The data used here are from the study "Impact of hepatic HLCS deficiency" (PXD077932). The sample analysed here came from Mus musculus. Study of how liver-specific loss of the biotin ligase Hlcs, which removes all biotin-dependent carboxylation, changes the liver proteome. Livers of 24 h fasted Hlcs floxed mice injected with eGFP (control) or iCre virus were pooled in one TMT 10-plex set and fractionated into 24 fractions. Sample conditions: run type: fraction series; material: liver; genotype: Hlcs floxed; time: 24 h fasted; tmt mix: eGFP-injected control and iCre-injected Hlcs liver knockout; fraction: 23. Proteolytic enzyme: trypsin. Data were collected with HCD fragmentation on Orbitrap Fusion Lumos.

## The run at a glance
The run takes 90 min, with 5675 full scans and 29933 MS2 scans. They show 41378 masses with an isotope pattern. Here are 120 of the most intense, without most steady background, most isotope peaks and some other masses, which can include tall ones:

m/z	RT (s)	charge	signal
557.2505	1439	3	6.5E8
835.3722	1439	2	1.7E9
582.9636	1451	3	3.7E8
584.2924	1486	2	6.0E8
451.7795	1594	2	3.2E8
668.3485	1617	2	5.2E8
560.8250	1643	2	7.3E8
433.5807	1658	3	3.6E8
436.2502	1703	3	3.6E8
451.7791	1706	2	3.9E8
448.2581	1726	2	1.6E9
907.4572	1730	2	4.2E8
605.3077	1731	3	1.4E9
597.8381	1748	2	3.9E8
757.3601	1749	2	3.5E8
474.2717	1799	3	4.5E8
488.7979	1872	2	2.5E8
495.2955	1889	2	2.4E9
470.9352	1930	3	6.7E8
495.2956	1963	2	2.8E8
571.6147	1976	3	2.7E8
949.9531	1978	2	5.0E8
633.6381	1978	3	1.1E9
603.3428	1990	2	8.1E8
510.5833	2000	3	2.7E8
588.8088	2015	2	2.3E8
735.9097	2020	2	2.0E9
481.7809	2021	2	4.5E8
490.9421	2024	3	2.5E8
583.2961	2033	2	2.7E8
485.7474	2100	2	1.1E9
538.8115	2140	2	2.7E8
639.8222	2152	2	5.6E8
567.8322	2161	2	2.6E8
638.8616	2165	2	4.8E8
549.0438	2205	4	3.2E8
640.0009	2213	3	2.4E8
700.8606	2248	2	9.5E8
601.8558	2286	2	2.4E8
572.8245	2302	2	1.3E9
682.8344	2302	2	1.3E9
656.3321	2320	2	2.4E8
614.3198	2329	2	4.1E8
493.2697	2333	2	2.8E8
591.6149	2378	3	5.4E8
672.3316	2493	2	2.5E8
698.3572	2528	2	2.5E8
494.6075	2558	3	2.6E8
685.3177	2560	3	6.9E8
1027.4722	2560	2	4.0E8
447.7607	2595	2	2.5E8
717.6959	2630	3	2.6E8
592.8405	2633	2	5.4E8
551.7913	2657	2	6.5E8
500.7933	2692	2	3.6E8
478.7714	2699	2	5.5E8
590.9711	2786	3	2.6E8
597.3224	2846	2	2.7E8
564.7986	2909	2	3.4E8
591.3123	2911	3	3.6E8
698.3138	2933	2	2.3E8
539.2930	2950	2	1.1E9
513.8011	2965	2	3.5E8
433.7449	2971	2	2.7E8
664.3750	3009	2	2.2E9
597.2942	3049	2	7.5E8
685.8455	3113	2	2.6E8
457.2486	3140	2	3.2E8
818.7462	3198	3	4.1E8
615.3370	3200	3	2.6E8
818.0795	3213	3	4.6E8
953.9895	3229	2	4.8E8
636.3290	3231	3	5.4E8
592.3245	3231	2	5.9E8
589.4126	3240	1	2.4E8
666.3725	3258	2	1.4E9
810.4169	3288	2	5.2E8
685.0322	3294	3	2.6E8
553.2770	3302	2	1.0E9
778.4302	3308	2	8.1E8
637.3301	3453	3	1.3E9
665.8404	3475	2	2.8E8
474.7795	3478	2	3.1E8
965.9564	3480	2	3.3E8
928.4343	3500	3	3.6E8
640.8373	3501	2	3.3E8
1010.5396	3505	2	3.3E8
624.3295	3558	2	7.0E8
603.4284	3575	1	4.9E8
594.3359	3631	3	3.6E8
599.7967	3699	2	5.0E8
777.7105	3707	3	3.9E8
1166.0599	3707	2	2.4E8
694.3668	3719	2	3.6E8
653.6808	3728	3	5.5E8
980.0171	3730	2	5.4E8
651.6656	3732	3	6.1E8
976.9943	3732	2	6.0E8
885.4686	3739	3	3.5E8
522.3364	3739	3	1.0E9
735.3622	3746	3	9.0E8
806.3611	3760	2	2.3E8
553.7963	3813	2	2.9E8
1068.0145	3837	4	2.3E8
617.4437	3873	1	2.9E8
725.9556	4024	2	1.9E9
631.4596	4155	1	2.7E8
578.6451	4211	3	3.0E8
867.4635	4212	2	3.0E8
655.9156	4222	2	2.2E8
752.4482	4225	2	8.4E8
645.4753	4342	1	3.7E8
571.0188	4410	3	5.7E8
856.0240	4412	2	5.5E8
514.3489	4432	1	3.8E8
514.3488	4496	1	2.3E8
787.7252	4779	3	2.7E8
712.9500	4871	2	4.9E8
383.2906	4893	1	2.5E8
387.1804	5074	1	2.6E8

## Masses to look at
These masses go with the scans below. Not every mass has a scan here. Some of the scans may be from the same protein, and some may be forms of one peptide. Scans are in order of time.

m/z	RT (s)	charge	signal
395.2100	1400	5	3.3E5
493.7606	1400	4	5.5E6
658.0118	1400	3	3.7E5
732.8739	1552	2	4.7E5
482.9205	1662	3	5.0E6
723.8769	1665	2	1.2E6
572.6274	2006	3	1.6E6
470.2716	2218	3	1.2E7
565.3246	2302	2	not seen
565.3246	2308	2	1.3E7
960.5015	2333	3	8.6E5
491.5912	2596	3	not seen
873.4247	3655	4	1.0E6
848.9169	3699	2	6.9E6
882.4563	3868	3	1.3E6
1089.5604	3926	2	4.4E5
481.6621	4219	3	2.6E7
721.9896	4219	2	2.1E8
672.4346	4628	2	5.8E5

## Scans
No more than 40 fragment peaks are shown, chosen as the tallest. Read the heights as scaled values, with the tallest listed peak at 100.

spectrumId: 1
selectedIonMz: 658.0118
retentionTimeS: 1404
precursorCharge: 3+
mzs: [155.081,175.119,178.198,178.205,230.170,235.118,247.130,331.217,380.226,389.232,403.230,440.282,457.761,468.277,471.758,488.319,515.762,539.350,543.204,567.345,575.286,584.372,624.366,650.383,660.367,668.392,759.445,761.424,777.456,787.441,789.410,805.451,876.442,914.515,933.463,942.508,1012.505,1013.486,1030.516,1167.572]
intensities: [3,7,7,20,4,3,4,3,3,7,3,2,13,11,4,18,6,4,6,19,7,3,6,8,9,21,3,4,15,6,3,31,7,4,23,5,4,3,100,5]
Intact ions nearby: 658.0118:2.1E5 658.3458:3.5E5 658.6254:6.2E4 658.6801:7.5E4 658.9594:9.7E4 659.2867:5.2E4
Sequence: (tmt)-THVTHHPGSEGDVTLR
Probability: 99%
Other contenders: nothing close
Interpreted peaks: 155.081 internal PG, 175.119 y1, 230.170 tag ion, 235.118 internal HP, 331.217 b1, 403.230 b5++, 440.282 a2, 468.277 b2, 471.758 b6++, 488.319 y4, 515.762 y10++, 539.350 a3, 543.204 internal PGSEGD, 567.345 b3, 575.286 y11-H2O++, 650.383 b4-H2O, 660.367 y6, 668.392 b4, 777.456 a5, 787.441 b5-H2O, 789.410 y7, 805.451 b5, 876.442 y8, 914.515 a6, 933.463 y9, 942.508 b6, 1012.505 y10-H2O, 1013.486 y10-NH3, 1030.516 y10, 1167.572 y11

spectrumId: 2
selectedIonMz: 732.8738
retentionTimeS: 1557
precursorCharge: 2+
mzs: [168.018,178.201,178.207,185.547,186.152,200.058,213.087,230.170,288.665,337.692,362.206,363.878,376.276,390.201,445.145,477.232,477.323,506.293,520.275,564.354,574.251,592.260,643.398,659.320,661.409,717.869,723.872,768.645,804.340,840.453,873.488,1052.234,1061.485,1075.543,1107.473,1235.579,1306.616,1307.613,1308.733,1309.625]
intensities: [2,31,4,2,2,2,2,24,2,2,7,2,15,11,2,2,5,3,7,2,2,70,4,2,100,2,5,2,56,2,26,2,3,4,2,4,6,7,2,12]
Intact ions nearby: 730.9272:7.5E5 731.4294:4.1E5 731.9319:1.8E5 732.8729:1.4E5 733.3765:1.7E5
Sequence: (tmt)-C(cam)SDPDPSTK(tmt)
Probability: 99%
Other contenders: nothing close
Interpreted peaks: 213.087 internal DP, 230.170 tag ion, 362.206 a1, 376.276 y1, 390.201 b1, 477.232 b2, 477.323 y2, 564.354 y3, 574.251 b3-H2O, 592.260 b3, 643.398 y4-H2O, 661.409 y4, 723.872 precursor-H2O++, 804.340 b5, 873.488 y6, 1075.543 y8

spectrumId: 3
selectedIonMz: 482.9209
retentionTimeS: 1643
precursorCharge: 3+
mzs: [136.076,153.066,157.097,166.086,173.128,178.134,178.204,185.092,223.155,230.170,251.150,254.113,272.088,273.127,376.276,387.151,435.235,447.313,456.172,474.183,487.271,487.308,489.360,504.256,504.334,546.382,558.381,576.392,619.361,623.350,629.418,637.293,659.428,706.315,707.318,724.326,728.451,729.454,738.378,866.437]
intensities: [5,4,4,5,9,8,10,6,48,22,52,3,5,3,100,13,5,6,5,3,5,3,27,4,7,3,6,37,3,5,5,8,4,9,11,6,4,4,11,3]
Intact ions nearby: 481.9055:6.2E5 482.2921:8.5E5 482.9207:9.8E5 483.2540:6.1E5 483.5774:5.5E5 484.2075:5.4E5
Sequence: HLPSSDSM(ox)SLK(tmt)
Probability: 99%
Other contenders: nothing close
Interpreted peaks: 157.097 internal PS-CO, 185.092 internal PS, 223.155 a2, 230.170 tag ion, 251.150 b2, 376.276 y1, 387.151 internal PSSD, 435.235 b4, 474.183 internal PSSDS, 489.360 y2, 504.256 b5-H2O, 558.381 y3-H2O, 576.392 y3, 637.293 b6, 659.428 y4-CH4SO, 706.315 b7-H2O, 724.326 b7

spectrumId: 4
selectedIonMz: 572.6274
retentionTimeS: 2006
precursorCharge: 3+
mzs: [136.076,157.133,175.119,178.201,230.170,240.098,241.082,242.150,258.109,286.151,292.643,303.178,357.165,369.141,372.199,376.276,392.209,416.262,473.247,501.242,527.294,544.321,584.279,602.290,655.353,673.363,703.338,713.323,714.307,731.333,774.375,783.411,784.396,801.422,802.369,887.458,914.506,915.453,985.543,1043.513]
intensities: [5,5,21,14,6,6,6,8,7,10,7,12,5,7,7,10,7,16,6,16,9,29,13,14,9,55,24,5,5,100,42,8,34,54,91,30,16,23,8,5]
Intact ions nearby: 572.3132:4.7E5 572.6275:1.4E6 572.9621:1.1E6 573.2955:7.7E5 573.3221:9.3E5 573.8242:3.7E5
Sequence: RSQETEALQEQLQR
Probability: 99%
Other contenders: nothing close
Interpreted peaks: 175.119 y1, 240.098 internal QE-H2O, 242.150 internal LQ, 258.109 internal QE, 286.151 y2-NH3, 292.643 b5-H2O++, 303.178 y2, 357.165 b6-H2O++, 372.199 b3, 392.209 y6-H2O++, 416.262 y3, 473.247 a4, 501.242 b4, 527.294 y4-NH3, 544.321 y4, 584.279 b5-H2O, 602.290 b5, 655.353 y5-H2O, 673.363 y5, 703.338 a6, 713.323 b6-H2O, 714.307 b6-NH3, 731.333 b6, 774.375 a7, 783.411 y6-H2O, 784.396 y6-NH3, 801.422 y6, 802.369 b7, 887.458 a8, 914.506 y7, 915.453 b8, 985.543 y8, 1043.513 b9

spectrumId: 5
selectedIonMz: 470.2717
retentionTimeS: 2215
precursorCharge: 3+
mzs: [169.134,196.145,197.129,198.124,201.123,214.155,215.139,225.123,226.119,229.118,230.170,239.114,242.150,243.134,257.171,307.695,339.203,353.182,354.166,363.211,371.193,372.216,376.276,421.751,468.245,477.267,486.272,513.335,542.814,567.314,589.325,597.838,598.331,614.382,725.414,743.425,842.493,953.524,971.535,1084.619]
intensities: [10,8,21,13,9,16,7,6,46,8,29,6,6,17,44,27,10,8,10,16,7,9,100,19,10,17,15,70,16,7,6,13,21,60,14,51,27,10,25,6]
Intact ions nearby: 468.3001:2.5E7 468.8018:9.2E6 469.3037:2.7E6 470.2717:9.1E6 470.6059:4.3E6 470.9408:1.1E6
Sequence: VPQIEVETHK(tmt)
Probability: 99%
Other contenders: nothing close
Interpreted peaks: 169.134 a2, 197.129 b2, 198.124 internal PQ-CO, 201.123 internal EV-CO, 214.155 internal QI-CO, 215.139 internal IE-CO, 225.123 internal IE-H2O, 226.119 internal PQ, 229.118 internal EV, 230.170 tag ion, 239.114 internal TH, 242.150 internal QI, 243.134 internal IE, 257.171 y2++, 307.695 y3++, 339.203 internal PQI, 353.182 internal QIE-H2O, 363.211 y4-H2O++, 371.193 internal QIE, 372.216 y4++, 376.276 y1, 421.751 y5++, 468.245 internal PQIE, 477.267 y6-H2O++, 486.272 y6++, 513.335 y2, 542.814 y7++, 567.314 b5, 597.838 y8-H2O++, 598.331 y8-NH3++, 614.382 y3, 725.414 y4-H2O, 743.425 y4, 842.493 y5, 953.524 y6-H2O, 971.535 y6, 1084.619 y7

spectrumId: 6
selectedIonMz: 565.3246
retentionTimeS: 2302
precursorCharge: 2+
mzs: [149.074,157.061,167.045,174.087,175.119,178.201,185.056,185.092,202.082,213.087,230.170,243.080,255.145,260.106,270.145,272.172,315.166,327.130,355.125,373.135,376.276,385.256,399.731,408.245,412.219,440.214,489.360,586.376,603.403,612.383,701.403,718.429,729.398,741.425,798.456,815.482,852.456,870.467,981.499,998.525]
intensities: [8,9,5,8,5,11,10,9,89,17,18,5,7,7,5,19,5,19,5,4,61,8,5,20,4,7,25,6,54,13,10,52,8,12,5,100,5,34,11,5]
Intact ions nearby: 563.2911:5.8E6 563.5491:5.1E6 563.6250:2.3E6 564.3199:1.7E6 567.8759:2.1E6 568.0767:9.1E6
Sequence: SNLPDNLK(tmt)
Probability: 99%
Other contenders: nothing close
Interpreted peaks: 174.087 a2, 185.056 b2-NH3, 185.092 internal PD-CO, 202.082 b2, 213.087 internal PD, 230.170 tag ion, 315.166 b3, 327.130 internal PDN, 376.276 y1, 399.731 y5-NH3++, 408.245 y5++, 412.219 b4, 440.214 internal NLPD, 489.360 y2, 586.376 y3-NH3, 603.403 y3, 701.403 y4-NH3, 718.429 y4, 798.456 y5-NH3, 815.482 y5

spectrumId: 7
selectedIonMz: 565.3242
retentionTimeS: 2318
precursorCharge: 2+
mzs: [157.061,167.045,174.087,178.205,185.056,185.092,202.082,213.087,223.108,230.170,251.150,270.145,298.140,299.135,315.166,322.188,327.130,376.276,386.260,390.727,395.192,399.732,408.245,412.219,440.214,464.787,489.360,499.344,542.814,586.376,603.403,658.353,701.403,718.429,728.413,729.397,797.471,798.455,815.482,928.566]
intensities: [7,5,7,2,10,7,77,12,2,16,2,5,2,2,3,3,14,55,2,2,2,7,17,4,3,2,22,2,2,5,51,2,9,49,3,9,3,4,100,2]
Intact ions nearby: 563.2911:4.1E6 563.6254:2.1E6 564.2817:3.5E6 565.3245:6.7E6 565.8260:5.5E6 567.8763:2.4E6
The same precursor as scan 6 and at about the same time. Shared peaks include scan 6's b3, b4, y1, y2, y3, y4, y5 and y5++.
Sequence: SNLPDNLK(tmt)
Probability: 99%
Other contenders: nothing close
Interpreted peaks: 174.087 a2, 185.056 b2-NH3, 185.092 internal PD-CO, 202.082 b2, 213.087 internal PD, 230.170 tag ion, 298.140 b3-NH3, 315.166 b3, 327.130 internal PDN, 376.276 y1, 395.192 b4-NH3, 399.732 y5-NH3++, 408.245 y5++, 412.219 b4, 440.214 internal NLPD, 464.787 y6++, 489.360 y2, 586.376 y3-NH3, 603.403 y3, 701.403 y4-NH3, 718.429 y4, 797.471 y5-H2O, 798.455 y5-NH3, 815.482 y5, 928.566 y6

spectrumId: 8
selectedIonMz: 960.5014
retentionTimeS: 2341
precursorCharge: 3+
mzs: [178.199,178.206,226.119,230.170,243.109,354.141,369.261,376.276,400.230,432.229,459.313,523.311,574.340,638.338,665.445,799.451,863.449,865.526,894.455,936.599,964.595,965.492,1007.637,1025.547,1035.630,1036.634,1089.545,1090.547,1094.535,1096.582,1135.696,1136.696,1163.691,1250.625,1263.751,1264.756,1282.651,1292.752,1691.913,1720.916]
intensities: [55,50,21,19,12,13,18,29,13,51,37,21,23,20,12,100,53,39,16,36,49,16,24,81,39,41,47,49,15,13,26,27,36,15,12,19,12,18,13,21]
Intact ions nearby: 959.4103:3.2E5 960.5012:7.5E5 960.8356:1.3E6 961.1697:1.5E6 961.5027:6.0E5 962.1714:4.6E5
Sequence: VLRPQVTAVAQQNQGEAPEPQDM(ox)K(tmt)
Probability: 90%
Other contenders: nothing close
Interpreted peaks: 230.170 tag ion, 369.261 b3, 376.276 y1, 400.230 y5-CH4SO++, 432.229 y5++, 459.313 y2-CH4SO, 523.311 y2, 574.340 y3-CH4SO, 638.338 y3, 799.451 y5-CH4SO, 863.449 y5, 865.526 b8, 936.599 a9, 964.595 b9, 1007.637 a10, 1025.547 y7-CH4SO, 1035.630 b10, 1036.634 b10 isotope, 1089.545 y7, 1090.547 y7 isotope, 1096.582 y8-CH4SO, 1135.696 a11, 1136.696 a11 isotope, 1163.691 b11, 1282.651 y10-CH4SO

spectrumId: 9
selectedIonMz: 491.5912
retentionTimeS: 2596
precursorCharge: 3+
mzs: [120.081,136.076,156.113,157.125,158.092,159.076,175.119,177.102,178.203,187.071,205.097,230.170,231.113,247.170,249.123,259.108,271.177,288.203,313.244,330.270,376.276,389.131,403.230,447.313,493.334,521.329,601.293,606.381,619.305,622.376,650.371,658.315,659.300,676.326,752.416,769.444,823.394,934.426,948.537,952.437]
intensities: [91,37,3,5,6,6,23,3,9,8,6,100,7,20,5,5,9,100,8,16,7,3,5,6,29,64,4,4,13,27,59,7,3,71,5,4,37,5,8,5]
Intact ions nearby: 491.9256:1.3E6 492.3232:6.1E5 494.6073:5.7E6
Sequence: K(tmt)YEFGESDLR
Probability: 95%
Other contenders: nothing close
Interpreted peaks: 120.081 imm(F), 136.076 imm(Y), 158.092 y1-NH3, 159.076 internal GE-CO, 175.119 y1, 177.102 internal FG-CO, 187.071 internal GE, 205.097 internal FG, 230.170 tag ion, 271.177 y2-NH3, 288.203 y2, 330.270 a1, 389.131 internal GESD, 403.230 y3, 493.334 a2, 521.329 b2, 601.293 y5-H2O, 619.305 y5, 622.376 a3, 650.371 b3, 658.315 y6-H2O, 659.300 y6-NH3, 676.326 y6, 823.394 y7, 934.426 y8-H2O, 952.437 y8

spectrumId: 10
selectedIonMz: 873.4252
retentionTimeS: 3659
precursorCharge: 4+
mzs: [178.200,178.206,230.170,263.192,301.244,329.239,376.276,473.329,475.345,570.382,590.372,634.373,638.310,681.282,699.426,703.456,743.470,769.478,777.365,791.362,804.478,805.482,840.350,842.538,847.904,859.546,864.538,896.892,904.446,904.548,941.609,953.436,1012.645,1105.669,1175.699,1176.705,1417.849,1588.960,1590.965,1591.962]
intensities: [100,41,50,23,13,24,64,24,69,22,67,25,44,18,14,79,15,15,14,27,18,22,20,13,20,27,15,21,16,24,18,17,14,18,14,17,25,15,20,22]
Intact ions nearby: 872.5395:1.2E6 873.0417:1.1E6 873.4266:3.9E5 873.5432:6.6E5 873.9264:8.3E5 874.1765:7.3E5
Sequence: (tmt)-DSHS(ph)PEGSTATYHLLGPQEEGEGVLDVK(tmt)
Probability: 70%
Other contenders: (tmt)-DS(ph)HSPEGSTATYHLLGPQEEGEGVLDVK(tmt) (15%); none of these (15%)
Localization is not certain.
Interpreted peaks for the leading candidate: 230.170 tag ion, 376.276 y1, 475.345 y2, 590.372 y3, 638.310 b4-H3PO4, 681.282 b11-H2O++, 703.456 y4, 791.362 b13-H3PO4++, 840.350 b13++, 847.904 b14-H3PO4++, 859.546 y6, 896.892 b14++, 904.446 b15-H3PO4++, 953.436 b15++

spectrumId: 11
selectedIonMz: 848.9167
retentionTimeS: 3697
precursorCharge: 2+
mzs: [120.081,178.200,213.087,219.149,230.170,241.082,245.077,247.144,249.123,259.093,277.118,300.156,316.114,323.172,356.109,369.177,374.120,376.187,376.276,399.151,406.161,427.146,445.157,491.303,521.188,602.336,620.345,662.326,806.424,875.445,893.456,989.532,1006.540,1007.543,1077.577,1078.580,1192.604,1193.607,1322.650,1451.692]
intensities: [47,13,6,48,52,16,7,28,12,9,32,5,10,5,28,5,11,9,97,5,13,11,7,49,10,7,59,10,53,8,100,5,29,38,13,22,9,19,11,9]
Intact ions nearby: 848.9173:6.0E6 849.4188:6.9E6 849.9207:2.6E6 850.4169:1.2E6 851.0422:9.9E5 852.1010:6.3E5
Sequence: VFEEDALSWEDK(tmt)
Probability: 99%
Other contenders: nothing close
Interpreted peaks: 120.081 imm(F), 219.149 a2, 230.170 tag ion, 241.082 internal EE-H2O, 245.077 internal ED, 247.144 b2, 249.123 internal FE-CO, 259.093 internal EE, 277.118 internal FE, 300.156 internal DAL, 316.114 internal EDA, 356.109 internal EED-H2O, 374.120 internal EED, 376.187 b3, 376.276 y1, 406.161 internal FEE, 445.157 internal EEDA, 491.303 y2, 521.188 internal FEED, 602.336 y3-H2O, 620.345 y3, 806.424 y4, 875.445 y5-H2O, 893.456 y5, 1006.540 y6, 1077.577 y7, 1192.604 y8

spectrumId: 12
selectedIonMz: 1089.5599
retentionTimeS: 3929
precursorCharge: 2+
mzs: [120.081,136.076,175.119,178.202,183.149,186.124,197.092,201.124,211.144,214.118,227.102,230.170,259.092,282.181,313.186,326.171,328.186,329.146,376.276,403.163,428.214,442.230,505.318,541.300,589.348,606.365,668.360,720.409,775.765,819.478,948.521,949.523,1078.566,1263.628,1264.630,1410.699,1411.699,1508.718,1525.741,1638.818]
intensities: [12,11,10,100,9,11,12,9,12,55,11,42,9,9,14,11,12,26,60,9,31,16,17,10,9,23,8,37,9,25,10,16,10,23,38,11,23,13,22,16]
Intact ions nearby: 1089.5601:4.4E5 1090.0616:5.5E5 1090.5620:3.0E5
Sequence: VNVDIINFGEEEVNTEK(tmt)
Probability: 99%
Other contenders: nothing close
Interpreted peaks: 120.081 imm(F), 186.124 a2, 197.092 b2-NH3, 214.118 b2, 230.170 tag ion, 259.092 internal EE, 313.186 b3, 328.186 internal VDI, 329.146 internal NVD, 376.276 y1, 428.214 b4, 442.230 internal NVDI, 505.318 y2, 541.300 b5, 606.365 y3, 720.409 y4, 819.478 y5, 948.521 y6, 1263.628 y9, 1410.699 y10

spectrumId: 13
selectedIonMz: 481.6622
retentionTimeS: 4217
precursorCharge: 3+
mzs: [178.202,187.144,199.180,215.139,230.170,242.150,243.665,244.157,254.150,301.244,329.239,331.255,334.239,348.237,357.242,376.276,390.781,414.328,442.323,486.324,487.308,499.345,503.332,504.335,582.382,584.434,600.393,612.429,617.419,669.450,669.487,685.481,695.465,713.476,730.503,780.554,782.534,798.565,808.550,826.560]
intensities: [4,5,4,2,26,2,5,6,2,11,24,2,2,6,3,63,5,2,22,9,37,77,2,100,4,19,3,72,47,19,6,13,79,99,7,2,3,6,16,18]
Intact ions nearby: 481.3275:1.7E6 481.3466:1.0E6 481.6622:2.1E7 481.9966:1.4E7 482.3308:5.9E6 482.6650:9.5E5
Sequence: (tmt)-VLGLTLLQK(tmt)
Probability: 99%
Other contenders: nothing close
Interpreted peaks: 187.144 internal LT-CO, 215.139 internal LT, 230.170 tag ion, 242.150 internal LQ, 244.157 y2-NH3++, 301.244 a1, 329.239 b1, 357.242 y4-NH3++, 376.276 y1, 414.328 a2, 442.323 b2, 486.324 y2-H2O, 487.308 y2-NH3, 499.345 b3, 504.335 y2, 584.434 a4, 600.393 y3-NH3, 612.429 b4, 617.419 y3, 685.481 a5, 695.465 b5-H2O, 713.476 b5, 730.503 y4, 798.565 a6, 808.550 b6-H2O, 826.560 b6

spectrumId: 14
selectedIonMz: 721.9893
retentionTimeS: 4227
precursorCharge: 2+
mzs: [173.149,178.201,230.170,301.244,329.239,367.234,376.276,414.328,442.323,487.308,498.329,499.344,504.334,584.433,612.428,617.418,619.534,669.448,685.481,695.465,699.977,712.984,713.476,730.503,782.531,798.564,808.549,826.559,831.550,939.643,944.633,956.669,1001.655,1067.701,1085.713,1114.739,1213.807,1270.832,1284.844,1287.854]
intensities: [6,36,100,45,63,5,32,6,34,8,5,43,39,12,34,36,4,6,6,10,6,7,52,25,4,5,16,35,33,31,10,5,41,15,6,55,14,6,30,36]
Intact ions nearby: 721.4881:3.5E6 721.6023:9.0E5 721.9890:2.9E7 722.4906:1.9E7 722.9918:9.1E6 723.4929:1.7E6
The same neutral mass as scan 13, at another charge and at about the same time. Shared peaks include that scan's b3, b4, b5, b6, y1, y2, y3 and y4.
Sequence: (tmt)-VLGLTLLQK(tmt)
Probability: 99%
Other contenders: nothing close
Interpreted peaks: 230.170 tag ion, 301.244 a1, 329.239 b1, 376.276 y1, 414.328 a2, 442.323 b2, 487.308 y2-NH3, 499.344 b3, 504.334 y2, 584.433 a4, 612.428 b4, 617.418 y3, 685.481 a5, 695.465 b5-H2O, 712.984 precursor-H2O++, 713.476 b5, 730.503 y4, 798.564 a6, 808.549 b6-H2O, 826.559 b6, 831.550 y5, 939.643 b7, 944.633 y6, 1001.655 y7, 1067.701 b8, 1114.739 y8

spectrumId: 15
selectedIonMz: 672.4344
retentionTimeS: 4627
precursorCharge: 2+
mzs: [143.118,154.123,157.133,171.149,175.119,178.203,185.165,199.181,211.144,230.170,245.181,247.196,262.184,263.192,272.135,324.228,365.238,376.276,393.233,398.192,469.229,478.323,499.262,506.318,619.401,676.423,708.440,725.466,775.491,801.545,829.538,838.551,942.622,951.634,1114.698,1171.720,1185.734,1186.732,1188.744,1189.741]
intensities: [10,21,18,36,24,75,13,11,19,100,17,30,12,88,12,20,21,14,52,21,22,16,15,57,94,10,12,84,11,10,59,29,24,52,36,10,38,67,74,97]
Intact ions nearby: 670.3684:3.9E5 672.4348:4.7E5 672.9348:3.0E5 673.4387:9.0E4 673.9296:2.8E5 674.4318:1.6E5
Sequence: (tmt)-YLLPLILGGR
Probability: 99%
Other contenders: nothing close
Interpreted peaks: 175.119 y1, 230.170 tag ion, 272.135 y3-NH3, 324.228 internal LLP, 365.238 a1, 393.233 b1, 478.323 a2, 506.318 b2, 619.401 b3, 708.440 y7-NH3, 725.466 y7, 801.545 a5, 829.538 b5, 838.551 y8, 942.622 b6, 951.634 y9

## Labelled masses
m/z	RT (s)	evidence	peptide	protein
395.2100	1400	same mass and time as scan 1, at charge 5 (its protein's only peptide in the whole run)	(tmt)-THVTHHPGSEGDVTLR	H2-Q10 (rests on one peptide)
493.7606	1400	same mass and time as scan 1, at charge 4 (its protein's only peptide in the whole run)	(tmt)-THVTHHPGSEGDVTLR	H2-Q10 (rests on one peptide)
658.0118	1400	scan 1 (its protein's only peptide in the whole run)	(tmt)-THVTHHPGSEGDVTLR	H2-Q10 (rests on one peptide)
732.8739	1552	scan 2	(tmt)-C(cam)SDPDPSTK(tmt)	Glo1
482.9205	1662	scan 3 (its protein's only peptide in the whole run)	HLPSSDSM(ox)SLK(tmt)	Srp72 (rests on one peptide)
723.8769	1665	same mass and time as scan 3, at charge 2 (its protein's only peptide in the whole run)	HLPSSDSM(ox)SLK(tmt)	Srp72 (rests on one peptide)
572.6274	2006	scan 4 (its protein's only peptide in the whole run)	RSQETEALQEQLQR	Rilp (rests on one peptide)
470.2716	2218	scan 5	VPQIEVETHK(tmt)	Dync1h1
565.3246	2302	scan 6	SNLPDNLK(tmt)	Dync1h1
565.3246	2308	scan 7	SNLPDNLK(tmt)	Dync1h1
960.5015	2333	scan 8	VLRPQVTAVAQQNQGEAPEPQDM(ox)K(tmt)	Dync1h1
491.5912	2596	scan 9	K(tmt)YEFGESDLR	Dync1h1
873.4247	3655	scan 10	(tmt)-DSHS(ph)PEGSTATYHLLGPQEEGEGVLDVK(tmt) (uncertain)	Pex14, if the peptide is right
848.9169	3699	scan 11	VFEEDALSWEDK(tmt)	Dync1h1
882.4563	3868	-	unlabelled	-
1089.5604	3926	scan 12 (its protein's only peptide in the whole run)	VNVDIINFGEEEVNTEK(tmt)	Psmd4 (rests on one peptide)
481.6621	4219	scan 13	(tmt)-VLGLTLLQK(tmt)	Glo1
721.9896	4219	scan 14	(tmt)-VLGLTLLQK(tmt)	Glo1
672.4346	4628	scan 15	(tmt)-YLLPLILGGR	Pex14

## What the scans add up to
- Scans 2, 13 and 14: 2 peptides of Lactoylglutathione lyase (Glo1, Q9CPU0). These scans cover residues 20-28 and 52-60 of its 184 residues.
- Scans 5, 6, 7, 8, 9 and 11: 5 peptides of Cytoplasmic dynein 1 heavy chain 1 (Dync1h1, Q9JHU4). These scans cover residues 481-504, 1513-1524, 2024-2031, 2550-2559 and 4202-4211 of its 4644 residues.